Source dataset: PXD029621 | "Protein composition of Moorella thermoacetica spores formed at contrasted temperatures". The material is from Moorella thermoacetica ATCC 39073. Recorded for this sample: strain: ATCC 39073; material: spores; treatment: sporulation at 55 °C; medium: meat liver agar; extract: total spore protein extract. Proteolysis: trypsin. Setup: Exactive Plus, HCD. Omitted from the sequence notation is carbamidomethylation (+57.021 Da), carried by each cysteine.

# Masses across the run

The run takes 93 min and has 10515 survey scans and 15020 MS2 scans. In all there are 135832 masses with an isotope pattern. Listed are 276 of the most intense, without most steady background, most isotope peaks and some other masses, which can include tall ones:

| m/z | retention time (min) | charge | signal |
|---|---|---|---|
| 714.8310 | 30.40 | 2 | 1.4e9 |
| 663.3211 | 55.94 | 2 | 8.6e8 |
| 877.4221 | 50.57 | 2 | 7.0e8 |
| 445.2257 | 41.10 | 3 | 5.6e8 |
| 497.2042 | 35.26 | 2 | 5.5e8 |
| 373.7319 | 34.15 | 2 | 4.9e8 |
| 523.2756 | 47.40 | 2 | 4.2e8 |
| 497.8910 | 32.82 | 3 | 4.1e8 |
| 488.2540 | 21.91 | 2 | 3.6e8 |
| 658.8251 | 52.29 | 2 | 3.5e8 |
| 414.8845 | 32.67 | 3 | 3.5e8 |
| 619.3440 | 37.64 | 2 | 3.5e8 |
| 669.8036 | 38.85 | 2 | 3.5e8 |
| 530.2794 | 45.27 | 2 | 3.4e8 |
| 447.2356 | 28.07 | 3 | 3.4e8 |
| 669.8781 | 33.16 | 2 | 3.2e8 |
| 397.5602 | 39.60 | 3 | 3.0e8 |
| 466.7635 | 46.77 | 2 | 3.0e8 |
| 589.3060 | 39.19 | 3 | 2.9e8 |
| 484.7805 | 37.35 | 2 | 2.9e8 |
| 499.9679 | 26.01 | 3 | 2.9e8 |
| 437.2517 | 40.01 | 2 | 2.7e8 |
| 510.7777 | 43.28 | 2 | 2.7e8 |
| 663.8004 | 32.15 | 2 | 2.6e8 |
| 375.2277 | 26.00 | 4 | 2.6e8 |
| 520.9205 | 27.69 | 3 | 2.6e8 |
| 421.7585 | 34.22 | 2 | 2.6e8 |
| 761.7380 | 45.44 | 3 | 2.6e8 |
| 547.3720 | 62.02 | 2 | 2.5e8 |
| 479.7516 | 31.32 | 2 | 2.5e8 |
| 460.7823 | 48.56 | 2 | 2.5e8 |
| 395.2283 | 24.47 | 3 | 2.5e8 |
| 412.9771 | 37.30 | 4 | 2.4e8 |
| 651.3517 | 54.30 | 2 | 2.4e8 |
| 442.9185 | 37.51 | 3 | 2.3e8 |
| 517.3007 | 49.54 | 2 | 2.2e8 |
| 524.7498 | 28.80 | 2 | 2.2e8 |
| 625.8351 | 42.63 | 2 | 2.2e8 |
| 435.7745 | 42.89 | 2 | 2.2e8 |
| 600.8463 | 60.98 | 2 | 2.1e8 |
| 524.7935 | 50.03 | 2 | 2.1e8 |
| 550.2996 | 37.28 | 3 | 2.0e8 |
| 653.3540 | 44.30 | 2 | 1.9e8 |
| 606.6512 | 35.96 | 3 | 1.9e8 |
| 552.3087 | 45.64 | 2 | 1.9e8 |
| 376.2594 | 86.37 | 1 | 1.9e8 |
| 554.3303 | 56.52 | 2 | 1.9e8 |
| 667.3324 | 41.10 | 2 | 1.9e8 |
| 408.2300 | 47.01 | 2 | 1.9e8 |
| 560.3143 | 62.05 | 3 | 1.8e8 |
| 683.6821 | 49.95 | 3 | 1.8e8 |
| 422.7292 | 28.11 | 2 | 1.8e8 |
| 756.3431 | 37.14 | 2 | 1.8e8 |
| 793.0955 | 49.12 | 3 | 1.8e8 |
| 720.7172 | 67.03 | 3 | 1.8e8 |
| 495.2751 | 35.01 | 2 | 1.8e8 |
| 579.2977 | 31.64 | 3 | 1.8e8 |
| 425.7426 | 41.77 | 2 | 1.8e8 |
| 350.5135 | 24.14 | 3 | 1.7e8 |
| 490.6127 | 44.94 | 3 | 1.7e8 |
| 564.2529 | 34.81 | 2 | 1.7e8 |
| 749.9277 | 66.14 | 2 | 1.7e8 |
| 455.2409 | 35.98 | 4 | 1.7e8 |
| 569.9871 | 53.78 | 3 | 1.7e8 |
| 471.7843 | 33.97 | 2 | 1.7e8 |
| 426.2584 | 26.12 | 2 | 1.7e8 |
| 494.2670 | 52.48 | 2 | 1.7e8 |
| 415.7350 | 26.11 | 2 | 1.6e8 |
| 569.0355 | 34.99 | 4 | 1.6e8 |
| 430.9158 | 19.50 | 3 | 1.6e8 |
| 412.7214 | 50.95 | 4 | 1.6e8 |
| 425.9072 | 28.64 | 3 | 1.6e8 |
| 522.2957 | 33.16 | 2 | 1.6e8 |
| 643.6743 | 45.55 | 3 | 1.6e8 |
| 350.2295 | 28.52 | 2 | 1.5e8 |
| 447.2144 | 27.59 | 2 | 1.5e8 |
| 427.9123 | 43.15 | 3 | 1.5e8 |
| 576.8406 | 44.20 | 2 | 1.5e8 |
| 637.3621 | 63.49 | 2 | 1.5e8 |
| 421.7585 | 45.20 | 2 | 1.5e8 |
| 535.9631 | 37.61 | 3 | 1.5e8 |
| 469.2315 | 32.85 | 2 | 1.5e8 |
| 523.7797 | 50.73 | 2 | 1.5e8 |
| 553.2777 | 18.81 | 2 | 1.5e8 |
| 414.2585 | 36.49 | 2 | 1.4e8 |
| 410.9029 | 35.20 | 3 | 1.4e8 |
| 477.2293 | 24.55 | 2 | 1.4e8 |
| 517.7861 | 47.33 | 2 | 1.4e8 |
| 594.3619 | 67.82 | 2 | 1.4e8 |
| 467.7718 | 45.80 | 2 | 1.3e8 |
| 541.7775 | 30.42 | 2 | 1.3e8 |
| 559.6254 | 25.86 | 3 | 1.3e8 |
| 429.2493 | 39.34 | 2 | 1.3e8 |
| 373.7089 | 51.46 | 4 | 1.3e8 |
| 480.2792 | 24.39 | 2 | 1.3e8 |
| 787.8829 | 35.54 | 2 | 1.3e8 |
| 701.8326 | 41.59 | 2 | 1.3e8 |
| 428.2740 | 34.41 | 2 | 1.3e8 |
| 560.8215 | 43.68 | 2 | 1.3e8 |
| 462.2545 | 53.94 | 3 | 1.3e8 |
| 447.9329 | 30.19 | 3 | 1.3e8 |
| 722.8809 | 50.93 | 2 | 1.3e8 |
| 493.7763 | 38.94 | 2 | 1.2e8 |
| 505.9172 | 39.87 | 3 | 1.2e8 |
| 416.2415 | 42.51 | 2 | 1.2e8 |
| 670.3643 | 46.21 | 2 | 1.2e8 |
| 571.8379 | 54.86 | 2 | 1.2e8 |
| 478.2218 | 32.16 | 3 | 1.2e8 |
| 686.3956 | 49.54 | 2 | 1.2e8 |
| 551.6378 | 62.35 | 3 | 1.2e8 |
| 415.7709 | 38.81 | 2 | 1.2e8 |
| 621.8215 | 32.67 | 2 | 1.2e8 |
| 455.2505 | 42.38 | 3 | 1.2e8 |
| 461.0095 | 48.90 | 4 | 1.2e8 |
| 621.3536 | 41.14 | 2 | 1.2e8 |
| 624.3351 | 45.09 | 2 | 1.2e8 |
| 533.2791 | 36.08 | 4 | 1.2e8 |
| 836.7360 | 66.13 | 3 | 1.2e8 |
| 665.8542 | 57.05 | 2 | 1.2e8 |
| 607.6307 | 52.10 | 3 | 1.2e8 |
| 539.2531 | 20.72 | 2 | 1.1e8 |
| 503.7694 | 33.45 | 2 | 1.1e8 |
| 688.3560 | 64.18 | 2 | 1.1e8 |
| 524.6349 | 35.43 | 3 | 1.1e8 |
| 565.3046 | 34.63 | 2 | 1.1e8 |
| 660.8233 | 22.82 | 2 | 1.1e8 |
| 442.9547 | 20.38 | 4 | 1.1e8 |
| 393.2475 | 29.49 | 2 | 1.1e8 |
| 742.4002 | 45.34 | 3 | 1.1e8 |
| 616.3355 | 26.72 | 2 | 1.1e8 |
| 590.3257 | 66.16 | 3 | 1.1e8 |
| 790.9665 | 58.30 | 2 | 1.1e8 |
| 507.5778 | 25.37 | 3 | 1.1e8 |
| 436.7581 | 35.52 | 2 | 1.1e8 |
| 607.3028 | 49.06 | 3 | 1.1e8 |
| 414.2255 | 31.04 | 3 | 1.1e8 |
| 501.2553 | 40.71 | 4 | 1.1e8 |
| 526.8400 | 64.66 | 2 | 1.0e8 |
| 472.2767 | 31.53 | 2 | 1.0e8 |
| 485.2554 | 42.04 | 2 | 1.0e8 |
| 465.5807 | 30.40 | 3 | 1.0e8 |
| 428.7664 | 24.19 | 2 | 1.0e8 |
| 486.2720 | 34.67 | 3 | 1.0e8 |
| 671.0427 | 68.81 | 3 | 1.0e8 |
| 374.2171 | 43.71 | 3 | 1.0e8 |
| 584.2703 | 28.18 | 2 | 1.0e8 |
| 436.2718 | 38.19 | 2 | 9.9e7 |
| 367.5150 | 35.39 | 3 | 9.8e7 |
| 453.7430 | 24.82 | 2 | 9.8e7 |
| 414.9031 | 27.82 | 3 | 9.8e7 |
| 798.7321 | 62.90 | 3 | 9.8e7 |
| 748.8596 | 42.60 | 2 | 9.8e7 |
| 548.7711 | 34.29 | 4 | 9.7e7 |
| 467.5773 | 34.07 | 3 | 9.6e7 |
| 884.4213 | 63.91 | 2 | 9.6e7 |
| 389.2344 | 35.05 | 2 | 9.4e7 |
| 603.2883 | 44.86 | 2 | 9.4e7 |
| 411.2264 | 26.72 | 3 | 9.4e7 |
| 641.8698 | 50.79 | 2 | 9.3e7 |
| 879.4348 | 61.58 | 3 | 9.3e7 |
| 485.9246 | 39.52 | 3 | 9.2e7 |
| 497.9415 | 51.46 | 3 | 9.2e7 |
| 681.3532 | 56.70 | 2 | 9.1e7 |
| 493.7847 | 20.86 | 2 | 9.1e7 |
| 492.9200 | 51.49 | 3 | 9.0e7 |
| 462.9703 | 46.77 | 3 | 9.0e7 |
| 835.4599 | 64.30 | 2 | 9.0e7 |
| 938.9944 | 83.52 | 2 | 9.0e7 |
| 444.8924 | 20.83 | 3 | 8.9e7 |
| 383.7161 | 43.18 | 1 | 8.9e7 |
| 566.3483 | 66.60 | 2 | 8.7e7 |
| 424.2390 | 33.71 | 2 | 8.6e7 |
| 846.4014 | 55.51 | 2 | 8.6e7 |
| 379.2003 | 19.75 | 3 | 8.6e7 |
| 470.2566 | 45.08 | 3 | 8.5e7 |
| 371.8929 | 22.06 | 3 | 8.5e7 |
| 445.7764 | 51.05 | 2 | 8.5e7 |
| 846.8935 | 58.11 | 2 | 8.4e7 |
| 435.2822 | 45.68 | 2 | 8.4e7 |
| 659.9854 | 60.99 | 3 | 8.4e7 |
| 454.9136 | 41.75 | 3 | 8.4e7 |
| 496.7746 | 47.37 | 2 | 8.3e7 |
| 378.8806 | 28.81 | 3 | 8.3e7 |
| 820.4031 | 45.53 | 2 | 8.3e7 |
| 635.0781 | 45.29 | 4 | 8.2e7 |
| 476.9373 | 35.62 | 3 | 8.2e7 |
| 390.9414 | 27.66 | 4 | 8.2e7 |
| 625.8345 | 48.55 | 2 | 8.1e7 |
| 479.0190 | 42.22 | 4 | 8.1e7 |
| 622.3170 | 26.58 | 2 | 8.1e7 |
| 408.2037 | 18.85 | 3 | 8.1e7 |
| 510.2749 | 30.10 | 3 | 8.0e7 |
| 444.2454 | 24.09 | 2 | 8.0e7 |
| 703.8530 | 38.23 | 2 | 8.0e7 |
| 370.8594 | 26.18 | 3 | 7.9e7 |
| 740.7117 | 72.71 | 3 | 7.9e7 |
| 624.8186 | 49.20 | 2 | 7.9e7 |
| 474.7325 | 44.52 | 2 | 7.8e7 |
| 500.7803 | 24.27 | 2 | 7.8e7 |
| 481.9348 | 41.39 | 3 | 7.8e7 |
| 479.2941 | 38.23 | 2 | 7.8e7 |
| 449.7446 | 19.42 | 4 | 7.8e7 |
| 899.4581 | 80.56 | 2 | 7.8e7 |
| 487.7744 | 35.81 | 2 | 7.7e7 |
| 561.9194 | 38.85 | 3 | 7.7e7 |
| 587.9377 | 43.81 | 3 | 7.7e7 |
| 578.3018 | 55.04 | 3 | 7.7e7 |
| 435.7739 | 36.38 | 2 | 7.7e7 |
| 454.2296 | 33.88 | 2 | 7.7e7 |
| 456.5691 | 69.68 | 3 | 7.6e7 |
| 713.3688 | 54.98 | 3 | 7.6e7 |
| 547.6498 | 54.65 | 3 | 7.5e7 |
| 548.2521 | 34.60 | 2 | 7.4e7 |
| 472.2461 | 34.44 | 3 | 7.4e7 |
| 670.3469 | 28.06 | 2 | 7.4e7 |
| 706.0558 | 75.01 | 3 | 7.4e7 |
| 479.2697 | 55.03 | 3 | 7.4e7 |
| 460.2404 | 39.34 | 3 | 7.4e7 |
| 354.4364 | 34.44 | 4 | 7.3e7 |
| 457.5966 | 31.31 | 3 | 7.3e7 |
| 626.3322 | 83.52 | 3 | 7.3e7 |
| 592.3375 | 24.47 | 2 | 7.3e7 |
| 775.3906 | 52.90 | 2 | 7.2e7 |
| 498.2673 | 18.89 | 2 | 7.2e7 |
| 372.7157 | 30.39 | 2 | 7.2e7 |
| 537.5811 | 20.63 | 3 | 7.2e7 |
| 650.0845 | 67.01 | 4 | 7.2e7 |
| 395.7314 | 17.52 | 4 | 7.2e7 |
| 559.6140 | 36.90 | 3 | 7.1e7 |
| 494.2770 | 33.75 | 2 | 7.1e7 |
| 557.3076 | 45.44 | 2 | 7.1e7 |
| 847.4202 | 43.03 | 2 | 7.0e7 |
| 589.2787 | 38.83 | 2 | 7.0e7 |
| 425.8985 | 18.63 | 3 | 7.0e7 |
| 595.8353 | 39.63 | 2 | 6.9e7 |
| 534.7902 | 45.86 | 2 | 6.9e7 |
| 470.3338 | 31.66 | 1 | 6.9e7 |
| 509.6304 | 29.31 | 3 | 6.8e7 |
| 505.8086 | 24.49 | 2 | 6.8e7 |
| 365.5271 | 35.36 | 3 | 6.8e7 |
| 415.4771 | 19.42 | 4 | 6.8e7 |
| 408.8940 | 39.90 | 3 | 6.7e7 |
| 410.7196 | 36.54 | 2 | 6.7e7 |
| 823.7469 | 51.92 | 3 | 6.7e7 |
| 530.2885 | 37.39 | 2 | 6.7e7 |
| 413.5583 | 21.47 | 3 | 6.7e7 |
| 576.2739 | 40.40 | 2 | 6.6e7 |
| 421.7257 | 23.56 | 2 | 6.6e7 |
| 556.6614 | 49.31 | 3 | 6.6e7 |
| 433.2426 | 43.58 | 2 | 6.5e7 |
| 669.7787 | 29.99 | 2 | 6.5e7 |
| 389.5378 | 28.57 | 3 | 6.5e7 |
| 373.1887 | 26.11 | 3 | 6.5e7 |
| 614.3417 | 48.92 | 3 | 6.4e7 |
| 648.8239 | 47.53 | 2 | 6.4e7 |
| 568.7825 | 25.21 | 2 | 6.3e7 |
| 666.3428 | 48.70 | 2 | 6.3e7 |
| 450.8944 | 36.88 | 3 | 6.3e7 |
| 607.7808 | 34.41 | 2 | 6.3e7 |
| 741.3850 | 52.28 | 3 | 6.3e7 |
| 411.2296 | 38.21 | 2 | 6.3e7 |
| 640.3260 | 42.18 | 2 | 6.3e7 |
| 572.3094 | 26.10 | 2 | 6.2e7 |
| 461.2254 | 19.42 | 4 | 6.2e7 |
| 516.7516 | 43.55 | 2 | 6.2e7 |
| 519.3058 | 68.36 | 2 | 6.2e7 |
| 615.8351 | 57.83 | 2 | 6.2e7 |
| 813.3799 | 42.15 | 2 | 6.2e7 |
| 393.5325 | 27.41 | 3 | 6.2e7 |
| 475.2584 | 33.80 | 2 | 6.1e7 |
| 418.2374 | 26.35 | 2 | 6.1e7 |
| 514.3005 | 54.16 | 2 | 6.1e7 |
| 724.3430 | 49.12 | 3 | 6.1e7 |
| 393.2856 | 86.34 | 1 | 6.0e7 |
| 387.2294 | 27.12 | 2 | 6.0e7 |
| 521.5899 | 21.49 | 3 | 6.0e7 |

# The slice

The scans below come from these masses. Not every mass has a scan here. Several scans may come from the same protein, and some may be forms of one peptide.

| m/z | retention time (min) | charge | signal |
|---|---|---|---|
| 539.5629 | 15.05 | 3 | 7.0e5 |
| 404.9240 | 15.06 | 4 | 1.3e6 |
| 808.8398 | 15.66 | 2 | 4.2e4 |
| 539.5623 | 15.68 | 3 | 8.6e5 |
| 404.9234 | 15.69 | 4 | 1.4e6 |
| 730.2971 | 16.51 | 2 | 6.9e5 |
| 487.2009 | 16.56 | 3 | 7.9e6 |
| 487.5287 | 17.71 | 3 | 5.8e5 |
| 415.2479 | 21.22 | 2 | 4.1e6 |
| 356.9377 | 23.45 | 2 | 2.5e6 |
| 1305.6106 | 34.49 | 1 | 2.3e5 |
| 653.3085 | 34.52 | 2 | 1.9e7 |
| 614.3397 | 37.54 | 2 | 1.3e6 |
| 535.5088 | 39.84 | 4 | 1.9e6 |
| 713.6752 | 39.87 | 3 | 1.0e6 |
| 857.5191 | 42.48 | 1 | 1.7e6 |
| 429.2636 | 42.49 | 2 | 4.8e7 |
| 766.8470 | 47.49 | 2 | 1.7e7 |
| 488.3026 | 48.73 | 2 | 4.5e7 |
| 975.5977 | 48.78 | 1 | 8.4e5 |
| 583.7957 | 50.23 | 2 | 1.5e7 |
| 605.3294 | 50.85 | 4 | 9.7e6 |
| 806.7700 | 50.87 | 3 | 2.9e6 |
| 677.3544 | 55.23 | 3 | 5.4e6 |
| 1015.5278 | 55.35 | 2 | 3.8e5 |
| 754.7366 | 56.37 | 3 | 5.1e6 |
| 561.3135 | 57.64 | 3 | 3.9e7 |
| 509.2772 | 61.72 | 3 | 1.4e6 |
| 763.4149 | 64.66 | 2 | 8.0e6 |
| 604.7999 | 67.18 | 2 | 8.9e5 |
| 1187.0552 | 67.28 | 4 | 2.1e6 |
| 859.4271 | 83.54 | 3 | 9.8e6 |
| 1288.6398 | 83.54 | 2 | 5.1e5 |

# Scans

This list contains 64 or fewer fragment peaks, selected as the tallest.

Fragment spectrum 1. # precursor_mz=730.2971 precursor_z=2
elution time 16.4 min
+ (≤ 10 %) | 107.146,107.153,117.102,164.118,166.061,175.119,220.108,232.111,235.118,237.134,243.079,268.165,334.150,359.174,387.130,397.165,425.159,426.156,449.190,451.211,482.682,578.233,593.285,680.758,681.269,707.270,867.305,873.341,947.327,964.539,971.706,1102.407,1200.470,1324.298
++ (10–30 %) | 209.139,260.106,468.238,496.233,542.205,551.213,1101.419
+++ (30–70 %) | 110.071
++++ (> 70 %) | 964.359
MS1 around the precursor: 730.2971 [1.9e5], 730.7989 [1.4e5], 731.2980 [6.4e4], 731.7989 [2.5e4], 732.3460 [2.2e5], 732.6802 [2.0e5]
Proposed peptide: VCVHPCEENCR
Probability correct: 99%
What each peak is:
m/z 110.071: immonium H
m/z 175.119: y1
m/z 209.139: internal-VH-CO
m/z 232.111: a2
m/z 235.118: internal-HP
m/z 237.134: internal-VH
m/z 260.106: b2
m/z 359.174: b3
m/z 387.130: internal-PCE
m/z 397.165: internal-CVH
m/z 449.190: y3
m/z 468.238: a4
m/z 482.682: y7++
m/z 496.233: b4
m/z 542.205: y8-H2O++
m/z 551.213: y8++
m/z 578.233: y4
m/z 593.285: b5
m/z 680.758: y10++
m/z 707.270: y5
m/z 867.305: y6
m/z 947.327: y7-NH3
m/z 964.359: y7
m/z 1101.419: y8

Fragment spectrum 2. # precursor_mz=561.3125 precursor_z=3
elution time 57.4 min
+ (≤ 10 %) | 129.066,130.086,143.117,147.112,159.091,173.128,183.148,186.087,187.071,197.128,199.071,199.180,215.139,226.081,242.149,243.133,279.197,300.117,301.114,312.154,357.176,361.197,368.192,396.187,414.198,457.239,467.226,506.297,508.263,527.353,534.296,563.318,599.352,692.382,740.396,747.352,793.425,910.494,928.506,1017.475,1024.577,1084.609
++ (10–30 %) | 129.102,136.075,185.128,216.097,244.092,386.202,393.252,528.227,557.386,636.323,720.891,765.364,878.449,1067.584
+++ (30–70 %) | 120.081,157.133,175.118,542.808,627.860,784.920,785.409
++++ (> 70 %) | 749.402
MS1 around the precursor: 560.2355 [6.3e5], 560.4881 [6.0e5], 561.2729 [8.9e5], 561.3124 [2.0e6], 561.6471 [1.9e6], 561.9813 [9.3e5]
Proposed peptide: IAGGEGLPSDLDLLRR
Probability correct: 99%
What each peak is:
m/z 129.066: internal-AG
m/z 157.133: a2
m/z 175.118: y1
m/z 185.128: b2
m/z 186.087: internal-AGG
m/z 187.071: internal-GE
m/z 226.081: internal-GGE-H2O
m/z 242.149: b3
m/z 244.092: internal-GGE
m/z 279.197: y4++
m/z 300.117: internal-PSD
m/z 301.114: internal-GGEG
m/z 357.176: internal-GEGL
m/z 393.252: y6++
m/z 467.226: b6-H2O
m/z 528.227: internal-PSDLD
m/z 534.296: y9-NH3++
m/z 542.808: y9++
m/z 557.386: y4
m/z 599.352: y10++
m/z 627.860: y11++
m/z 692.382: y12++
m/z 720.891: y13++
m/z 740.396: y14-H2O++
m/z 749.402: y14++
m/z 784.920: y15++
m/z 1067.584: y9-NH3
m/z 1084.609: y9

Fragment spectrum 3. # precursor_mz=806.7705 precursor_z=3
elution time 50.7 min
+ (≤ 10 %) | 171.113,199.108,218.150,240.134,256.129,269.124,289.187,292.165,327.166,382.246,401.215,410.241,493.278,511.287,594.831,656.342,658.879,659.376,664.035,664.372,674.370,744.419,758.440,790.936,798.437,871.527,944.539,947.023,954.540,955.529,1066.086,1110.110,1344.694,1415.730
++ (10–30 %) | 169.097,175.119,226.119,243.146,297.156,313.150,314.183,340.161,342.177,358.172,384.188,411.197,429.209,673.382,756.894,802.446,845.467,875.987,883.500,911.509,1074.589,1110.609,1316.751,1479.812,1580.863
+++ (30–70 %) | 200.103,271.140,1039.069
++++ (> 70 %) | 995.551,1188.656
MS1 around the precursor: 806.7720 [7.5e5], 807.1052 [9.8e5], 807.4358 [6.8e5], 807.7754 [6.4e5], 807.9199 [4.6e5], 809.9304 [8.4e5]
Proposed peptide: GAAAASPAAGLTYKPFVTAPCLKR
Probability correct: 99%
What each peak is:
m/z 169.097: internal-PA
m/z 171.113: internal-GL
m/z 175.119: y1
m/z 200.103: b3
m/z 240.134: internal-PAA
m/z 243.146: a4
m/z 256.129: internal-ASP
m/z 271.140: b4
m/z 292.165: internal-YK
m/z 297.156: internal-PAAG
m/z 314.183: a5
m/z 327.166: internal-AASP
m/z 342.177: b5
m/z 401.215: a6
m/z 410.241: internal-PAAGL
m/z 411.197: b6-H2O
m/z 429.209: b6
m/z 511.287: internal-PAAGLT
m/z 594.831: y10++
m/z 658.879: y11++
m/z 673.382: y5
m/z 744.419: y6
m/z 790.936: y13++
m/z 845.467: y7
m/z 875.987: y15++
m/z 911.509: y16++
m/z 944.539: y8
m/z 947.023: y17++
m/z 995.551: y18++
m/z 1039.069: y19++
m/z 1074.589: y20++
m/z 1110.110: y21++
m/z 1110.609: y21++ M+1
m/z 1188.656: y10
m/z 1316.751: y11
m/z 1479.812: y12
m/z 1580.863: y13

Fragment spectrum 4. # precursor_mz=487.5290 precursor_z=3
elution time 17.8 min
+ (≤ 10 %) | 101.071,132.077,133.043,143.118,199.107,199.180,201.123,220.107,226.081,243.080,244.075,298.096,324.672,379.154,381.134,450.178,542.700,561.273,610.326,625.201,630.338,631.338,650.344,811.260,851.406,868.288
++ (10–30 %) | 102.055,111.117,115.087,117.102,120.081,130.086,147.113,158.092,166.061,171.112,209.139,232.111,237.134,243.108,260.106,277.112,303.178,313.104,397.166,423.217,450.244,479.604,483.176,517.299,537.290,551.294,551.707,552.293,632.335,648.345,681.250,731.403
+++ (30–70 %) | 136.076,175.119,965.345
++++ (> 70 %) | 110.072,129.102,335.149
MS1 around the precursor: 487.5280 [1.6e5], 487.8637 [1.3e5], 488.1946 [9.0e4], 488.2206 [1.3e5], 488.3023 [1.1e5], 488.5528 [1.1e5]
Relative to scan 1, this peptide measures about 0.99 Da heavier. Shared peaks include scan 1's b2 and y1. Shifted by that mass, divided by the ion's charge: that scan's y3 to 450.178, y6 to 868.288, y7 to 965.345, y7++ to 483.176, y8++ to 551.707.
Proposed peptide: VCVHPCEEN(deam)CR
Probability correct: 99%
What each peak is:
m/z 102.055: immonium E
m/z 110.072: immonium H
m/z 133.043: immonium C(cam)
m/z 158.092: y1-NH3
m/z 175.119: y1
m/z 232.111: a2
m/z 260.106: b2
m/z 335.149: y2
m/z 397.166: internal-CVH
m/z 450.178: y3
m/z 483.176: y7++
m/z 542.700: y8-H2O++
m/z 551.707: y8++
m/z 681.250: y10++
m/z 868.288: y6
m/z 965.345: y7

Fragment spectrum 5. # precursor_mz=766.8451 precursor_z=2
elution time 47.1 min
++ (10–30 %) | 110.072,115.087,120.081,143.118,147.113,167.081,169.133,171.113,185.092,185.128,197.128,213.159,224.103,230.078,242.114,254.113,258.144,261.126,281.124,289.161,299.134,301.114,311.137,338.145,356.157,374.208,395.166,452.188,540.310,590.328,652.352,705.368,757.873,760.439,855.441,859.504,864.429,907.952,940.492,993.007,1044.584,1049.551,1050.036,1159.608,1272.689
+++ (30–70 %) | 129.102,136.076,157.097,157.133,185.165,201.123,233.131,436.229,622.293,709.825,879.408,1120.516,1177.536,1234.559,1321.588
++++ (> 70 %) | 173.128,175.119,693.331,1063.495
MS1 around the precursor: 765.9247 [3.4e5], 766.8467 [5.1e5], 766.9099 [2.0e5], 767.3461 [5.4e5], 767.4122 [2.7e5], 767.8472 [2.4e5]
Proposed peptide: GGPSGGGPSWAGEFGGR
Probability correct: 99%
What each peak is:
m/z 120.081: immonium F
m/z 175.119: y1
m/z 224.103: internal-GPS-H2O
m/z 242.114: internal-GPS
m/z 281.124: b4-H2O
m/z 289.161: y3
m/z 299.134: b4
m/z 338.145: b5-H2O
m/z 356.157: b5
m/z 395.166: b6-H2O
m/z 436.229: y4
m/z 452.188: b7-H2O
m/z 622.293: y6
m/z 693.331: y7
m/z 709.825: y15++
m/z 879.408: y8
m/z 1063.495: y10
m/z 1120.516: y11
m/z 1177.536: y12
m/z 1234.559: y13
m/z 1321.588: y14

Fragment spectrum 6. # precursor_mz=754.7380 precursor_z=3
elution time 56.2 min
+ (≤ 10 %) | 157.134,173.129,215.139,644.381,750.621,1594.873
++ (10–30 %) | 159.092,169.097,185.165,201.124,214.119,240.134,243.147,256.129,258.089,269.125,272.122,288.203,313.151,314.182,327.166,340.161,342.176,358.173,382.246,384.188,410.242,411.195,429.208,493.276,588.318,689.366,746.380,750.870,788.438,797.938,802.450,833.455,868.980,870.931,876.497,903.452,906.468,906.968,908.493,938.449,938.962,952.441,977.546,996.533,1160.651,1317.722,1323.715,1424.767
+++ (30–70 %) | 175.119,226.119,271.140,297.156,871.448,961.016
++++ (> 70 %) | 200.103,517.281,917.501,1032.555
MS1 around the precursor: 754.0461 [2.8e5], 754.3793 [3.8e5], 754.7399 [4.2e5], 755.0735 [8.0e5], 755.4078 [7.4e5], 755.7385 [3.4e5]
Relative to scan 3, the neutral mass is about 156.10 Da lighter. Shared peaks include that scan's b3, b4, b5 and b6. Shifted by that mass: that scan's y5 to 517.281 (y4 here), y6 to 588.318 (y5 here), y7 to 689.366 (y6 here), y8 to 788.438 (y7 here), y10 to 1032.555 (y9 here).
Proposed peptide: GAAAASPAAGLTYKPFVTAPCLK
Probability correct: 99%
What each peak is:
m/z 169.097: internal-PA
m/z 173.129: internal-VT-CO
m/z 200.103: b3
m/z 201.124: internal-VT
m/z 214.119: internal-AAA
m/z 215.139: internal-LT
m/z 240.134: internal-PAA
m/z 243.147: a4
m/z 256.129: internal-ASP
m/z 258.089: internal-PC
m/z 271.140: b4
m/z 297.156: internal-PAAG
m/z 314.182: a5
m/z 327.166: internal-AASP
m/z 342.176: b5
m/z 410.242: internal-PAAGL
m/z 411.195: b6-H2O
m/z 429.208: b6
m/z 517.281: y4
m/z 588.318: y5
m/z 689.366: y6
m/z 788.438: y7
m/z 797.938: y14++
m/z 833.455: y15++
m/z 868.980: y16++
m/z 908.493: y17-H2O++
m/z 917.501: y17++
m/z 961.016: y18++
m/z 996.533: y19++
m/z 1032.555: y9
m/z 1160.651: y10
m/z 1323.715: y11
m/z 1424.767: y12
m/z 1594.873: y14

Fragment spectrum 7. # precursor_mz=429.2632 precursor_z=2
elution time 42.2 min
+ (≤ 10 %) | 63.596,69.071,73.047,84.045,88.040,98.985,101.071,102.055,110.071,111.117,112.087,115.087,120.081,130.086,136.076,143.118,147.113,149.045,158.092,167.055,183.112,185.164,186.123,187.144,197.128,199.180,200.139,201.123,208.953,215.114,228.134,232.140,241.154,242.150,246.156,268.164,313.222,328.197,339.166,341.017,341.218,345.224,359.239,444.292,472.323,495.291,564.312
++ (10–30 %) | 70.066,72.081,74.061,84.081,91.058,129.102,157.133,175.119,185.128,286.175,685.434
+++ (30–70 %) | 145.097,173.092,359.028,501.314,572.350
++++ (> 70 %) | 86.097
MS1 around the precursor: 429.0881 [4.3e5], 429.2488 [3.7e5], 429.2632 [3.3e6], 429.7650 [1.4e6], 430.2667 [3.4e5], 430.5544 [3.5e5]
Proposed peptide: TALAGVLGR
Probability correct: 99%
What each peak is:
m/z 72.081: immonium V
m/z 74.061: a1
m/z 86.097: immonium L/I
m/z 112.087: immonium R-NH3
m/z 145.097: a2
m/z 157.133: internal-AL-CO
m/z 158.092: y1-NH3
m/z 173.092: b2
m/z 175.119: y1
m/z 185.128: internal-AL
m/z 215.114: y2-NH3
m/z 228.134: internal-AGV
m/z 232.140: y2
m/z 242.150: internal-LAG
m/z 268.164: b3-H2O
m/z 286.175: b3
m/z 328.197: y3-NH3
m/z 341.218: internal-LAGV
m/z 345.224: y3
m/z 444.292: y4
m/z 495.291: b6-H2O
m/z 501.314: y5
m/z 572.350: y6
m/z 685.434: y7

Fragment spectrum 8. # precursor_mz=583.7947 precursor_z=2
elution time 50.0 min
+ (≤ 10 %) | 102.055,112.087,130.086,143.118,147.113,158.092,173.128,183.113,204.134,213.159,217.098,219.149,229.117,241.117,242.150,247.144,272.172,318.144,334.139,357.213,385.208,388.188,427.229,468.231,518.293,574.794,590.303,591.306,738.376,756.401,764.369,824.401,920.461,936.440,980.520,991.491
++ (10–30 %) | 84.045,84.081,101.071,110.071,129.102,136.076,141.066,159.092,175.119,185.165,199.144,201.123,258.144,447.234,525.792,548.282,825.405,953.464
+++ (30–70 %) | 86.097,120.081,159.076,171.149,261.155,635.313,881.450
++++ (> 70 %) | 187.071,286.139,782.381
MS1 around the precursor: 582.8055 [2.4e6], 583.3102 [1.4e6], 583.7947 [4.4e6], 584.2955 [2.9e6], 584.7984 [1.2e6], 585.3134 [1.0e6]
Proposed peptide: GEVVFSTWGGK
Probability correct: 99%
What each peak is:
m/z 84.045: immonium E-H2O
m/z 84.081: immonium K-NH3
m/z 102.055: immonium E
m/z 120.081: immonium F
m/z 129.102: y1-H2O
m/z 130.086: y1-NH3
m/z 147.113: y1
m/z 159.076: a2
m/z 159.092: immonium W
m/z 171.149: internal-VV-CO
m/z 187.071: b2
m/z 199.144: internal-VV
m/z 201.123: internal-EV-CO
m/z 204.134: y2
m/z 219.149: internal-VF-CO
m/z 229.117: internal-EV
m/z 247.144: internal-VF
m/z 258.144: a3
m/z 261.155: y3
m/z 286.139: b3
m/z 357.213: a4
m/z 385.208: b4
m/z 447.234: y4
m/z 548.282: y5
m/z 574.794: parent-H2O++
m/z 635.313: y6
m/z 764.369: y7-H2O
m/z 782.381: y7
m/z 881.450: y8
m/z 980.520: y9

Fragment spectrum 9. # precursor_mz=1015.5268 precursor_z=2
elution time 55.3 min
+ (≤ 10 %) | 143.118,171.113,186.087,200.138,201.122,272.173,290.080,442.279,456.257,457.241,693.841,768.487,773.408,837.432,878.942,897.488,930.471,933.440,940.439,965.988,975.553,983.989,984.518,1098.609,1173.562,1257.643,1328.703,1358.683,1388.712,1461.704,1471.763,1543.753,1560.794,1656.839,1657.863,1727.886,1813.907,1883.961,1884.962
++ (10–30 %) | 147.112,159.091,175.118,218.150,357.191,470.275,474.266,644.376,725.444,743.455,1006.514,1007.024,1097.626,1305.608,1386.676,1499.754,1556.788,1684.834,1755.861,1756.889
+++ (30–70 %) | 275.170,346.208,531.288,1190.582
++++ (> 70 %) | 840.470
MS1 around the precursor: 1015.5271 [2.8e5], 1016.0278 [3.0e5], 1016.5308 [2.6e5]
Proposed peptide: VAWIVRDGSLCELGQAGAK
Probability correct: 99%
What each peak is:
m/z 143.118: a2
m/z 147.112: y1
m/z 159.091: immonium W
m/z 171.113: b2
m/z 186.087: internal-GQ
m/z 200.138: y2-H2O
m/z 201.122: y2-NH3
m/z 218.150: y2
m/z 275.170: y3
m/z 290.080: internal-CE
m/z 346.208: y4
m/z 357.191: b3
m/z 442.279: a4
m/z 457.241: y5-NH3
m/z 470.275: b4
m/z 474.266: y5
m/z 531.288: y6
m/z 644.376: y7
m/z 693.841: b12++
m/z 725.444: b6
m/z 773.408: y8
m/z 837.432: y16++
m/z 840.470: b7
m/z 897.488: b8
m/z 930.471: y17++
m/z 933.440: y9
m/z 965.988: y18++
m/z 984.518: b9
m/z 1006.514: parent-H2O++
m/z 1007.024: parent-NH3++
m/z 1173.562: y12-NH3
m/z 1190.582: y12
m/z 1257.643: b11
m/z 1305.608: y13
m/z 1358.683: a12
m/z 1386.676: b12
m/z 1461.704: y14
m/z 1471.763: a13
m/z 1499.754: b13
m/z 1543.753: y15-NH3
m/z 1556.788: b14
m/z 1560.794: y15
m/z 1656.839: y16-NH3
m/z 1684.834: b15
m/z 1727.886: a16
m/z 1755.861: b16
m/z 1883.961: b18
m/z 1884.962: b18 M+1

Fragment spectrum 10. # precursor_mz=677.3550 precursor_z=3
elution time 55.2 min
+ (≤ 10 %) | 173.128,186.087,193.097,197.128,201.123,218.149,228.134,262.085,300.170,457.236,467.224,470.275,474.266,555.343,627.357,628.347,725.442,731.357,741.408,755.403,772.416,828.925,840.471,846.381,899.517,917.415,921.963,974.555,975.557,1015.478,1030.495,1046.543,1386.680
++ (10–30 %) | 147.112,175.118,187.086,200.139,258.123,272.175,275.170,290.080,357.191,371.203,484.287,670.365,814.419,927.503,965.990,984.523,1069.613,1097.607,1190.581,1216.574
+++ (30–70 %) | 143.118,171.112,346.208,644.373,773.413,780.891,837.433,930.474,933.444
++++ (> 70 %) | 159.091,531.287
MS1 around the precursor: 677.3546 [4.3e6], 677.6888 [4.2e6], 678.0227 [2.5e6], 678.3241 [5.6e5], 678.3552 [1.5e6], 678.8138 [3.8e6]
The same neutral mass as scan 9, in a different charge state and at about the same time. Shared peaks include scan 9's y6, y7, y8, y9, y12, y16++, y17++ and y18++.
Proposed peptide: VAWIVRDGSLCELGQAGAK
Probability correct: 98%
What each peak is:
m/z 143.118: a2
m/z 147.112: y1
m/z 159.091: immonium W
m/z 171.112: b2
m/z 186.087: internal-GQ
m/z 200.139: y2-H2O
m/z 201.123: y2-NH3
m/z 218.149: y2
m/z 258.123: internal-AW
m/z 262.085: internal-CE-CO
m/z 272.175: internal-WI-CO
m/z 275.170: y3
m/z 290.080: internal-CE
m/z 300.170: internal-WI
m/z 346.208: y4
m/z 357.191: b3
m/z 371.203: internal-VRD
m/z 457.236: y5-NH3
m/z 467.224: y9++
m/z 470.275: b4
m/z 474.266: y5
m/z 484.287: internal-IVRD
m/z 531.287: y6
m/z 555.343: internal-WIVR
m/z 644.373: y7
m/z 725.442: b6
m/z 731.357: y14++
m/z 755.403: y8-H2O
m/z 773.413: y8
m/z 780.891: y15++
m/z 828.925: y16-NH3++
m/z 837.433: y16++
m/z 840.471: b7
m/z 921.963: y17-NH3++
m/z 930.474: y17++
m/z 933.444: y9
m/z 965.990: y18++
m/z 984.523: b9
m/z 1069.613: a10
m/z 1097.607: b10
m/z 1190.581: y12
m/z 1386.680: b12

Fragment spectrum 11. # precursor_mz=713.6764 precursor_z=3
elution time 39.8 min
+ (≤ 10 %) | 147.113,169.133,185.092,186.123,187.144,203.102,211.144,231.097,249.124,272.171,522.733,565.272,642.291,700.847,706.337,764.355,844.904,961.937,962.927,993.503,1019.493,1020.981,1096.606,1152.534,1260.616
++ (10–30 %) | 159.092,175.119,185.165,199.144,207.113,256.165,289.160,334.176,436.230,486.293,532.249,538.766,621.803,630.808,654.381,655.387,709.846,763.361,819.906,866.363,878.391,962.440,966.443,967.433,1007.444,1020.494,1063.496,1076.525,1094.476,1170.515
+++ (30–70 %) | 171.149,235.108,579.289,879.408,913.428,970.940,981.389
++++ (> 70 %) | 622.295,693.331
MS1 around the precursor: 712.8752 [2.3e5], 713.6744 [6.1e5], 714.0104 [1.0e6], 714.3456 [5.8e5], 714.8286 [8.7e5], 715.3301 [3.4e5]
Relative to scan 5, this peptide measures about 606.33 Da heavier. The peaks in common include that scan's y1, y3, y4, y6, y7, y8 and y10.
Proposed peptide: VVDHRGGPSGGGPSWAGEFGGR
Probability correct: 99%
What each peak is:
m/z 159.092: immonium W
m/z 171.149: a2
m/z 175.119: y1
m/z 185.092: internal-PS
m/z 199.144: b2
m/z 289.160: y3
m/z 436.230: y4
m/z 532.249: y10++
m/z 538.766: b12++
m/z 565.272: y5
m/z 621.803: b14-H2O++
m/z 622.295: y6
m/z 630.808: b14++
m/z 693.331: y7
m/z 844.904: y18++
m/z 879.408: y8
m/z 913.428: y19++
m/z 961.937: y20-H2O++
m/z 962.440: y20-H2O++ M+1
m/z 966.443: y9
m/z 970.940: y20++
m/z 1019.493: b11
m/z 1063.496: y10
m/z 1076.525: b12
m/z 1260.616: b14

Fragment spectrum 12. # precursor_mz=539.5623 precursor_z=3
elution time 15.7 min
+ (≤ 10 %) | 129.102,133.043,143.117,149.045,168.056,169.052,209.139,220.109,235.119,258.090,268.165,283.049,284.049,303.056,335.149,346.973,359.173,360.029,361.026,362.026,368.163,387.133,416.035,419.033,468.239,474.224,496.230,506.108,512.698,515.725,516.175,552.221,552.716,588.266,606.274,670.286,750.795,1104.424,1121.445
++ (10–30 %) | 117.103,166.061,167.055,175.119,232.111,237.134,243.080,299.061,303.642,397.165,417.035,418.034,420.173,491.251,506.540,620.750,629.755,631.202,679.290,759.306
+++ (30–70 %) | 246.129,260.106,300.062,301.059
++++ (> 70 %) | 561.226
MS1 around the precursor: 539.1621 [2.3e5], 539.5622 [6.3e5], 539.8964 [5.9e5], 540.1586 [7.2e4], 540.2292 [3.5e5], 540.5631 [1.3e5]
Compared with scan 4, this peptide measures about 156.10 Da heavier. The peaks in common include scan 4's b2 and y1. Shifted by that mass, divided by the ion's charge: that scan's y2 to 491.251 (y3 here), y3 to 606.274 (y4 here), y7 to 1121.445 (y8 here), y7++ to 561.226 (y8++ here), y8++ to 629.755 (y9++ here).
Proposed peptide: VCVHPCEEN(deam)CRR
Probability correct: 99%
What each peak is:
m/z 133.043: immonium C(cam)
m/z 175.119: y1
m/z 209.139: internal-VH-CO
m/z 232.111: a2
m/z 235.119: internal-HP
m/z 237.134: internal-VH
m/z 246.129: y3++
m/z 258.090: internal-PC
m/z 260.106: b2
m/z 303.642: y4++
m/z 359.173: b3
m/z 368.163: y5++
m/z 387.133: internal-PCE
m/z 397.165: internal-CVH
m/z 420.173: y9+++
m/z 468.239: a4
m/z 474.224: y3-NH3
m/z 491.251: y3
m/z 496.230: b4
m/z 506.540: y11+++
m/z 512.698: y7++
m/z 516.175: internal-PCEE
m/z 552.221: y8-H2O++
m/z 552.716: y8-NH3++
m/z 561.226: y8++
m/z 588.266: y4-H2O
m/z 606.274: y4
m/z 620.750: y9-H2O++
m/z 629.755: y9++
m/z 631.202: internal-PCEEN(deam)
m/z 670.286: y10-H2O++
m/z 679.290: y10++
m/z 750.795: y11-NH3++
m/z 759.306: y11++
m/z 1104.424: y8-NH3
m/z 1121.445: y8

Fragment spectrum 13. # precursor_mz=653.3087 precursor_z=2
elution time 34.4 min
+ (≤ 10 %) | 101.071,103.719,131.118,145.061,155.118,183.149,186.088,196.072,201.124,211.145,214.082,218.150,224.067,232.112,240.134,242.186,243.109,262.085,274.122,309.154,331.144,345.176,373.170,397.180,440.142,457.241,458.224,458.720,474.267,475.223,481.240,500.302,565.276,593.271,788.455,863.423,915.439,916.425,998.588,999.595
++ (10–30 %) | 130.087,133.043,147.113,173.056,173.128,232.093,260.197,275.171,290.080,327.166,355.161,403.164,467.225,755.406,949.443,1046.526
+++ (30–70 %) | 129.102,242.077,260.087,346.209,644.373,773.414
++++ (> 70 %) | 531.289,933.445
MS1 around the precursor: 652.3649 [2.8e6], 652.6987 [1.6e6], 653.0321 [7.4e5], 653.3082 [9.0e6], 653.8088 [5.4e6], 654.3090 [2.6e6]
Compared with scan 9, this peptide measures about 724.44 Da lighter. Recurring here: that scan's y2, y3, y4, y5, y6, y7, y8 and y9. Shifted by that mass: that scan's b8 to 173.056 (b2 here), b9 to 260.087 (b3 here).
Proposed peptide: DGSLCELGQAGAK
Probability correct: 99%
What each peak is:
m/z 101.071: immonium Q
m/z 129.102: y1-H2O
m/z 130.087: y1-NH3
m/z 133.043: immonium C(cam)
m/z 145.061: a2
m/z 147.113: y1
m/z 173.056: b2
m/z 186.088: internal-GQ
m/z 201.124: y2-NH3
m/z 218.150: y2
m/z 232.093: a3
m/z 242.077: b3-H2O
m/z 260.087: b3
m/z 262.085: internal-CE-CO
m/z 274.122: internal-LC
m/z 275.171: y3
m/z 290.080: internal-CE
m/z 345.176: a4
m/z 346.209: y4
m/z 355.161: b4-H2O
m/z 373.170: b4
m/z 403.164: internal-LCE
m/z 457.241: y5-NH3
m/z 458.224: y9-H2O++
m/z 467.225: y9++
m/z 474.267: y5
m/z 531.289: y6
m/z 644.373: y7
m/z 755.406: y8-H2O
m/z 773.414: y8
m/z 915.439: y9-H2O
m/z 916.425: y9-NH3
m/z 933.445: y9
m/z 1046.526: y10

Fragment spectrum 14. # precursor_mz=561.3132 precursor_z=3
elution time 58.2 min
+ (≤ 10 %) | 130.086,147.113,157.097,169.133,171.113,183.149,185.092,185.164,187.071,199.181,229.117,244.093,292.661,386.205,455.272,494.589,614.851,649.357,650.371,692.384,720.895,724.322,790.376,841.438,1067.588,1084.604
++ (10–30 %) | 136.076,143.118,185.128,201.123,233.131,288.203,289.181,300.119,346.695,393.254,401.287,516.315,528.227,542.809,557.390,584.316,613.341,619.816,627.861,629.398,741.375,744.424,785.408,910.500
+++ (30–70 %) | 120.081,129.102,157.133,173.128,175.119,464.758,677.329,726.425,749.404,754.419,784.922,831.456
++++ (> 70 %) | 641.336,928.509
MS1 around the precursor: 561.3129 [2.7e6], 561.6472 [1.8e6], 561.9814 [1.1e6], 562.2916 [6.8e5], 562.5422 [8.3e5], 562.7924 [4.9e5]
The same precursor as scan 2. The peaks in common include that scan's y6++, y9, y9++, y11++, y12++, y13++, y14++ and y15++.
Proposed peptide: IAGGEGLPSDLDLLRR
Probability correct: 99%
What each peak is:
m/z 157.133: a2
m/z 175.119: y1
m/z 185.128: b2
m/z 244.093: internal-GGE
m/z 300.119: internal-PSD
m/z 393.254: y6++
m/z 528.227: internal-PSDLD
m/z 542.809: y9++
m/z 557.390: y4
m/z 627.861: y11++
m/z 692.384: y12++
m/z 720.895: y13++
m/z 749.404: y14++
m/z 784.922: y15++
m/z 1067.588: y9-NH3
m/z 1084.604: y9

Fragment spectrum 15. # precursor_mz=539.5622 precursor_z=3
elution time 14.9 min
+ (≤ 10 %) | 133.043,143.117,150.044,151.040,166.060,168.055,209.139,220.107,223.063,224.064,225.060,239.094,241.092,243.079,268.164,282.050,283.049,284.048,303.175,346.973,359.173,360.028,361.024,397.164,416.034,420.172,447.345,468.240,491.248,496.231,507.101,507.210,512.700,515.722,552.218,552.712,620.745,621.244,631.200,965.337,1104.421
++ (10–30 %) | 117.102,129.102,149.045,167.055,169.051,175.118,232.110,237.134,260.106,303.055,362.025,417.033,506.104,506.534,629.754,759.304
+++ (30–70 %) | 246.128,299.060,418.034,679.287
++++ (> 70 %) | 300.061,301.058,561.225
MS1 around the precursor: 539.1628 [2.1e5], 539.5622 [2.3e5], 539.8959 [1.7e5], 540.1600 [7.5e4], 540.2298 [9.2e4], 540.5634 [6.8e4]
The same precursor as scan 12. Recurring here: scan 12's y3++, y7++, y8++, y9++, y9+++, y10++, y11++ and y11+++.
Proposed peptide: VCVHPCEEN(deam)CRR
Probability correct: 99%
What each peak is:
m/z 133.043: immonium C(cam)
m/z 175.118: y1
m/z 232.110: a2
m/z 246.128: y3++
m/z 260.106: b2
m/z 359.173: b3
m/z 397.164: internal-CVH
m/z 420.172: y9+++
m/z 468.240: a4
m/z 491.248: y3
m/z 496.231: b4
m/z 506.534: y11+++
m/z 512.700: y7++
m/z 552.218: y8-H2O++
m/z 552.712: y8-NH3++
m/z 561.225: y8++
m/z 620.745: y9-H2O++
m/z 621.244: y9-NH3++
m/z 629.754: y9++
m/z 631.200: internal-PCEEN(deam)
m/z 679.287: y10++
m/z 759.304: y11++
m/z 1104.421: y8-NH3

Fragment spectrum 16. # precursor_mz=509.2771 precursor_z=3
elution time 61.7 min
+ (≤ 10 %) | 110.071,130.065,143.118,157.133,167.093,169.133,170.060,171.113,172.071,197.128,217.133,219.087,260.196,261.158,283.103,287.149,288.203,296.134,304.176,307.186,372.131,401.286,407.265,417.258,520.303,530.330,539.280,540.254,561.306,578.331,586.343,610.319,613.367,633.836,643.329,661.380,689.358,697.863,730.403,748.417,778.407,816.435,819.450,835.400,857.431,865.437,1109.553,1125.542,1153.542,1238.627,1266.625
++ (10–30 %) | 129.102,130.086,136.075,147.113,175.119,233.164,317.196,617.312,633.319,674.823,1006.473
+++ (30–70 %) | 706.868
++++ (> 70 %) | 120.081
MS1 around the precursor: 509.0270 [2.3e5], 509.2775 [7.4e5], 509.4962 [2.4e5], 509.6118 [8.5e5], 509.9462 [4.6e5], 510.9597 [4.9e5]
Against scan 2, this peptide measures about 156.11 Da lighter. Shared peaks include scan 2's y1. Moved by the same mass, divided by the ion's charge: scan 2's y4 to 401.286 (y3 here), y15++ to 706.868 (y14++ here).
Proposed peptide: IAGGEGLPSDLDLLR
Probability correct: 80%
What each peak is:
m/z 157.133: a2
m/z 175.119: y1
m/z 288.203: y2
m/z 401.286: y3
m/z 633.836: y12-H2O++
m/z 697.863: y14-H2O++
m/z 706.868: y14++
m/z 1125.542: b12
m/z 1238.627: b13

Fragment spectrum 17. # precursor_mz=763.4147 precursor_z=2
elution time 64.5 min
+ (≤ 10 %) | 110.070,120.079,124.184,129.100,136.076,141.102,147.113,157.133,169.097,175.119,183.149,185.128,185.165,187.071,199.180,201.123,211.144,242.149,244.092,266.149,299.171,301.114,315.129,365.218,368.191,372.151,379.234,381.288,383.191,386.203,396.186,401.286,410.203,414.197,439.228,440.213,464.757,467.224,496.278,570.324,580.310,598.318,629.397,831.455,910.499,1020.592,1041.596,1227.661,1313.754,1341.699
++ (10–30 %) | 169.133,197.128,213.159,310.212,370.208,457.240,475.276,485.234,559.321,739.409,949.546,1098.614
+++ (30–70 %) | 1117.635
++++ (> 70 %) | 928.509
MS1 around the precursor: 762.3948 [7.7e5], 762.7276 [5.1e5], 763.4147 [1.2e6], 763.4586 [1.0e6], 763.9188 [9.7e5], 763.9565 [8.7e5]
Relative to scan 2, the neutral mass is about 156.10 Da lighter. The peaks in common include that scan's b2, b3 and y1. Moved by the same mass, divided by the ion's charge: scan 2's y4 to 401.286 (y3 here), y9 to 928.509 (y8 here), y9++ to 464.757 (y8++ here).
Proposed peptide: IAGGEGLPSDLDLLR
Probability correct: 99%
What each peak is:
m/z 157.133: a2
m/z 175.119: y1
m/z 185.128: b2
m/z 242.149: b3
m/z 244.092: internal-GGE
m/z 299.171: b4
m/z 301.114: internal-GGEG
m/z 315.129: internal-AGGE
m/z 401.286: y3
m/z 410.203: b5-H2O
m/z 457.240: a6
m/z 464.757: y8++
m/z 467.224: b6-H2O
m/z 485.234: b6
m/z 570.324: a7
m/z 580.310: b7-H2O
m/z 598.318: b7
m/z 629.397: y5
m/z 831.455: y7
m/z 910.499: y8-H2O
m/z 928.509: y8
m/z 1041.596: y9
m/z 1098.614: y10
m/z 1227.661: y11
m/z 1341.699: y13
Further peaks fit a co-eluting peptide: VLPVPAPLPPELAGR, charge 2, m/z 763.46; its peaks: b2 213.159, b3 310.212, y7 739.409, y9 949.546, y11 1117.635, y13 1313.754

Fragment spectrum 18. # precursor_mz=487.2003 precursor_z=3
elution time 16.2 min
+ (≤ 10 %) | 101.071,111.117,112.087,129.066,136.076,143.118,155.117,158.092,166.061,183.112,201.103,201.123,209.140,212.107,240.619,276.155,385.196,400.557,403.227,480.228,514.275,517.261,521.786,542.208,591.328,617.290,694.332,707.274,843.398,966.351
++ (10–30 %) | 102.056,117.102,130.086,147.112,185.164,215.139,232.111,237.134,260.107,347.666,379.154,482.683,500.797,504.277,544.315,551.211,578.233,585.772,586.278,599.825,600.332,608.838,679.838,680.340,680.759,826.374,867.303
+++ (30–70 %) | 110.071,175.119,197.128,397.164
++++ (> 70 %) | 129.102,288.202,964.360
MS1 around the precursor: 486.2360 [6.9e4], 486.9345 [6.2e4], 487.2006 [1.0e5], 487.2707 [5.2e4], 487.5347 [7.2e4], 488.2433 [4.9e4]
The same neutral mass as scan 1, in a different charge state and at about the same time. Recurring here: scan 1's y1, y4, y5, y6, y7, y7++, y8++ and y10++.
Proposed peptide: VCVHPCEENCR
Probability correct: 99%
What each peak is:
m/z 102.056: immonium E
m/z 110.071: immonium H
m/z 112.087: immonium R-NH3
m/z 158.092: y1-NH3
m/z 175.119: y1
m/z 232.111: a2
m/z 260.107: b2
m/z 397.164: internal-CVH
m/z 482.683: y7++
m/z 542.208: y8-H2O++
m/z 551.211: y8++
m/z 578.233: y4
m/z 680.759: y10++
m/z 707.274: y5
m/z 867.303: y6
m/z 964.360: y7

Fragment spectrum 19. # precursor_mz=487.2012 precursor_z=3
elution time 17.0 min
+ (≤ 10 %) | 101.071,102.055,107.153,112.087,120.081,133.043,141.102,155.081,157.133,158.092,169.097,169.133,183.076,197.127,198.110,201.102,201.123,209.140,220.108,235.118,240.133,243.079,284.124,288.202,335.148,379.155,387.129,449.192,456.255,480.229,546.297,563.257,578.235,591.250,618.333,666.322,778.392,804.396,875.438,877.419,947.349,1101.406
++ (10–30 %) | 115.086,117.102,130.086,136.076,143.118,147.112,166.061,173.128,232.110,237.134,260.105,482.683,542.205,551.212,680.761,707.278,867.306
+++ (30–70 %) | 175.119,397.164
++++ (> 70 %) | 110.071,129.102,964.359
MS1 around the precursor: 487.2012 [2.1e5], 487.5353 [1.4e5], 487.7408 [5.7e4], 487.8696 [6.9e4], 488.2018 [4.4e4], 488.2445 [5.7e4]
The same neutral mass as scan 1, at another charge. The peaks in common include scan 1's y3, y4, y5, y6, y7, y7++, y8++ and y10++.
Proposed peptide: VCVHPCEENCR
Probability correct: 99%
What each peak is:
m/z 102.055: immonium E
m/z 110.071: immonium H
m/z 112.087: immonium R-NH3
m/z 133.043: immonium C(cam)
m/z 158.092: y1-NH3
m/z 175.119: y1
m/z 209.140: internal-VH-CO
m/z 232.110: a2
m/z 235.118: internal-HP
m/z 237.134: internal-VH
m/z 260.105: b2
m/z 335.148: y2
m/z 397.164: internal-CVH
m/z 449.192: y3
m/z 482.683: y7++
m/z 542.205: y8-H2O++
m/z 551.212: y8++
m/z 578.235: y4
m/z 680.761: y10++
m/z 707.278: y5
m/z 867.306: y6
m/z 964.359: y7

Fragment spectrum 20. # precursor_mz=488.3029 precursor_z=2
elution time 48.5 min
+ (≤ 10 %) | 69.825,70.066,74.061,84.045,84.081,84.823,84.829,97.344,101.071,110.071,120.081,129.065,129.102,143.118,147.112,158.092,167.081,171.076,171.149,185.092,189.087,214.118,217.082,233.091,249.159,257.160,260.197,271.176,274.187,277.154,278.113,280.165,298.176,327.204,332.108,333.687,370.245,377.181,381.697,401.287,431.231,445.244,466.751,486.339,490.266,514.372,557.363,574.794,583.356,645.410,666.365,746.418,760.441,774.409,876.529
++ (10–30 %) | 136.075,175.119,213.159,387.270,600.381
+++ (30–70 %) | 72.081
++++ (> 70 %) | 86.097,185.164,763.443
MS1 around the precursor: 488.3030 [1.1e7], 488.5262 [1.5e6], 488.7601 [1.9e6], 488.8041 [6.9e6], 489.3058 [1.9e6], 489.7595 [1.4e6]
Proposed peptide: VIYNVLVR
Probability correct: 99%
What each peak is:
m/z 72.081: immonium V
m/z 86.097: immonium L/I
m/z 136.075: immonium Y
m/z 158.092: y1-NH3
m/z 175.119: y1
m/z 185.164: a2
m/z 213.159: b2
m/z 214.118: internal-NV
m/z 249.159: internal-IY-CO
m/z 257.160: y2-NH3
m/z 274.187: y2
m/z 277.154: internal-IY
m/z 278.113: internal-YN
m/z 327.204: internal-NVL
m/z 370.245: y3-NH3
m/z 377.181: internal-YNV
m/z 387.270: y3
m/z 486.339: y4
m/z 490.266: b4
m/z 583.356: y5-NH3
m/z 600.381: y5
m/z 746.418: y6-NH3
m/z 763.443: y6
m/z 876.529: y7

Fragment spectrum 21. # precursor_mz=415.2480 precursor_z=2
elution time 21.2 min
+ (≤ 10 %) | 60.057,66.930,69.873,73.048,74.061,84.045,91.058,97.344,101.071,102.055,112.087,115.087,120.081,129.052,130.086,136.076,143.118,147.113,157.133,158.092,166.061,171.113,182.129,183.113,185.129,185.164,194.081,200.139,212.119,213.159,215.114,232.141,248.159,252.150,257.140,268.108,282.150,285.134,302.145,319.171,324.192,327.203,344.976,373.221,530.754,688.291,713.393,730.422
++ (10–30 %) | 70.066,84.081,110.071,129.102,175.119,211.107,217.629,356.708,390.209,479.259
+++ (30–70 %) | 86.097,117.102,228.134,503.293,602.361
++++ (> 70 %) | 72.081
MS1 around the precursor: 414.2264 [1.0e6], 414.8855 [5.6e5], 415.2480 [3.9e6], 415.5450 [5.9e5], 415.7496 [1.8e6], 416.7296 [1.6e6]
Proposed peptide: VQVLASGR
Probability correct: 99%
What each peak is:
m/z 72.081: immonium V
m/z 84.045: immonium Q-NH3
m/z 86.097: immonium L/I
m/z 101.071: immonium Q
m/z 112.087: immonium R-NH3
m/z 157.133: internal-LA-CO
m/z 158.092: y1-NH3
m/z 175.119: y1
m/z 185.129: internal-LA
m/z 185.164: internal-VL-CO
m/z 200.139: a2
m/z 211.107: b2-NH3
m/z 213.159: internal-VL
m/z 215.114: y2-NH3
m/z 228.134: b2
m/z 232.141: y2
m/z 252.150: y5++
m/z 302.145: y3-NH3
m/z 319.171: y3
m/z 327.203: b3
m/z 356.708: y7-H2O++
m/z 390.209: y4
m/z 503.293: y5
m/z 602.361: y6
m/z 713.393: y7-NH3
m/z 730.422: y7

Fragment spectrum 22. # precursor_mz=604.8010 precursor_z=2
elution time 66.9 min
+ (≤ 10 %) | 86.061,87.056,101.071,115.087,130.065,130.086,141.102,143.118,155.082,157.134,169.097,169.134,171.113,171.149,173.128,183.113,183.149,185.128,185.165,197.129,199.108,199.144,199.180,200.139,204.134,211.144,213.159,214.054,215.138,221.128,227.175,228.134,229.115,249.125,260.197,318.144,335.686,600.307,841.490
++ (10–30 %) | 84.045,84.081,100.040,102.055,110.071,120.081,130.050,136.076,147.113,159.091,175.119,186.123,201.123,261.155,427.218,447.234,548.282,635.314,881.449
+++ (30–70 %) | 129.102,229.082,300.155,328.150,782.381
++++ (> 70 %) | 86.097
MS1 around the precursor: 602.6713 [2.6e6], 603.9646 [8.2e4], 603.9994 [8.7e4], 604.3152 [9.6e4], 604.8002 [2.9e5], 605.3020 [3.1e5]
Relative to scan 8, this peptide measures about 42.01 Da heavier. Recurring here: that scan's y1, y2, y3, y4, y5, y6, y7 and y8. Moved by the same mass: that scan's b2 to 229.082, b3 to 328.150, b4 to 427.218.
Proposed peptide: (ac)-GEVVFSTWGGK
Probability correct: 99%
What each peak is:
m/z 84.045: immonium E-H2O
m/z 84.081: immonium K-NH3
m/z 100.040: b1
m/z 102.055: immonium E
m/z 120.081: immonium F
m/z 129.102: y1-H2O
m/z 130.086: y1-NH3
m/z 147.113: y1
m/z 159.091: immonium W
m/z 171.149: internal-VV-CO
m/z 186.123: y2-H2O
m/z 199.144: internal-VV
m/z 204.134: y2
m/z 229.082: b2
m/z 261.155: y3
m/z 300.155: a3
m/z 328.150: b3
m/z 427.218: b4
m/z 447.234: y4
m/z 548.282: y5
m/z 635.314: y6
m/z 782.381: y7
m/z 881.449: y8

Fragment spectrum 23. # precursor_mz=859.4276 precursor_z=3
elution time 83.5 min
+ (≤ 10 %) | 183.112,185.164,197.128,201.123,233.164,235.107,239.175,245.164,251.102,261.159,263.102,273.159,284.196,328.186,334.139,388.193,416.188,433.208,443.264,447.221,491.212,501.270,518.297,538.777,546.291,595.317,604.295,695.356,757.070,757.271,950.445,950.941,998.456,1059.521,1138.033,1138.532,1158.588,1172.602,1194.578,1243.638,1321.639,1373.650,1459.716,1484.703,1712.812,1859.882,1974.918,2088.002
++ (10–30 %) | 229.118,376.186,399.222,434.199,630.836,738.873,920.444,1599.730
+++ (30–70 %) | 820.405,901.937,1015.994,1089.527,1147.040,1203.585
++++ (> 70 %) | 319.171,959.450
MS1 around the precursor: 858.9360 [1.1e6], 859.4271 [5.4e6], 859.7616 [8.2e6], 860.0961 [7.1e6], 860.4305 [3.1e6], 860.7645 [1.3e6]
Proposed peptide: AVLDFLDYYSEALRPFLEDSGR
Probability correct: 99%
What each peak is:
m/z 201.123: internal-LD-CO
m/z 229.118: internal-LD
m/z 233.164: internal-FL-CO
m/z 235.107: internal-DF-CO
m/z 251.102: internal-YS
m/z 261.159: internal-FL
m/z 263.102: internal-DF
m/z 284.196: b3
m/z 319.171: y3
m/z 328.186: internal-VLD
m/z 376.186: internal-LDF
m/z 399.222: b4
m/z 416.188: y4-H2O
m/z 434.199: y4
m/z 491.212: internal-DFLD
m/z 518.297: a5
m/z 538.777: y9++
m/z 546.291: b5
m/z 595.317: y10++
m/z 630.836: y11++
m/z 695.356: y12++
m/z 738.873: y13++
m/z 820.405: y14++
m/z 901.937: y15++
m/z 920.444: y8
m/z 950.445: y16-H2O++
m/z 950.941: y16-NH3++
m/z 959.450: y16++
m/z 1015.994: y17++
m/z 1059.521: y9-NH3
m/z 1089.527: y18++
m/z 1138.033: y19-H2O++
m/z 1138.532: y19-NH3++
m/z 1147.040: y19++
m/z 1172.602: y10-NH3
m/z 1194.578: y20-H2O++
m/z 1203.585: y20++
m/z 1243.638: y11-NH3
m/z 1459.716: y13-NH3

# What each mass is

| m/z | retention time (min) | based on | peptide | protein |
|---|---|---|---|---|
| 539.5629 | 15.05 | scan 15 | VCVHPCEEN(deam)CRR | fdhB |
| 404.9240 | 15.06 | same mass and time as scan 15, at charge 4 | VCVHPCEEN(deam)CRR | fdhB |
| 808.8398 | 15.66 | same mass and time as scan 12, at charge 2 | VCVHPCEEN(deam)CRR | fdhB |
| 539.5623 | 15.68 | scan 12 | VCVHPCEEN(deam)CRR | fdhB |
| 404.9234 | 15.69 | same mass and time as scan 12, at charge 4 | VCVHPCEEN(deam)CRR | fdhB |
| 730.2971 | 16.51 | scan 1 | VCVHPCEENCR | fdhB |
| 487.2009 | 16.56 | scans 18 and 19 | VCVHPCEENCR | fdhB |
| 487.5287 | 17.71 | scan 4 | VCVHPCEEN(deam)CR | fdhB |
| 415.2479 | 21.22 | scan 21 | VQVLASGR | fdhB |
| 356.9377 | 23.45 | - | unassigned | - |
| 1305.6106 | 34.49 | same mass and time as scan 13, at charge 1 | DGSLCELGQAGAK | fdhB |
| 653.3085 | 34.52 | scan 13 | DGSLCELGQAGAK | fdhB |
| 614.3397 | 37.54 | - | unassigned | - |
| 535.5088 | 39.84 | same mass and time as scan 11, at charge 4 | VVDHRGGPSGGGPSWAGEFGGR | fdhB |
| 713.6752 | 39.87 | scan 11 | VVDHRGGPSGGGPSWAGEFGGR | fdhB |
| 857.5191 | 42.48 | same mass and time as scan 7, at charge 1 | TALAGVLGR | fdhB |
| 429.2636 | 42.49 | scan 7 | TALAGVLGR | fdhB |
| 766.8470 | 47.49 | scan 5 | GGPSGGGPSWAGEFGGR | fdhB |
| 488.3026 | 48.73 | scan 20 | VIYNVLVR | fdhB |
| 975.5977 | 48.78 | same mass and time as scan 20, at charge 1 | VIYNVLVR | fdhB |
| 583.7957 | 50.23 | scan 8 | GEVVFSTWGGK | fdhB |
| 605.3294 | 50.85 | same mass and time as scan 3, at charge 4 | GAAAASPAAGLTYKPFVTAPCLKR | fdhB |
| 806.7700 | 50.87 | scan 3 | GAAAASPAAGLTYKPFVTAPCLKR | fdhB |
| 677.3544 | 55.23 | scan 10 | VAWIVRDGSLCELGQAGAK | fdhB |
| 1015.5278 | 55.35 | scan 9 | VAWIVRDGSLCELGQAGAK | fdhB |
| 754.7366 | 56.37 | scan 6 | GAAAASPAAGLTYKPFVTAPCLK | fdhB |
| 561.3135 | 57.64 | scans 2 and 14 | IAGGEGLPSDLDLLRR | fdhB |
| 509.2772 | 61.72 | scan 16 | IAGGEGLPSDLDLLR (uncertain) | fdhB, if the peptide is right |
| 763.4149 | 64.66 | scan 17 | IAGGEGLPSDLDLLR | fdhB |
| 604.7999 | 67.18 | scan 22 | (ac)-GEVVFSTWGGK | fdhB |
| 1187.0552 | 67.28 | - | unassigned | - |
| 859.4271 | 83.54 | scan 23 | AVLDFLDYYSEALRPFLEDSGR | fdhB |
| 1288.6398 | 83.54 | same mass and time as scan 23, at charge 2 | AVLDFLDYYSEALRPFLEDSGR | fdhB |

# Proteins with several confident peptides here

- Scans 1, 2, 3, 4, 5, 6, 7, 8, 9, 10, 11, 12, 13, 14, 15, 17, 18, 19, 20, 21, 22 and 23: 15 peptides of NADP(+)-dependent formate dehydrogenase subunit beta (fdhB, P77907). These scans cover residues 2-34, 82-146, 160-167, 177-200 and 230-250 of its 707 residues. Scan 16 may belong here too.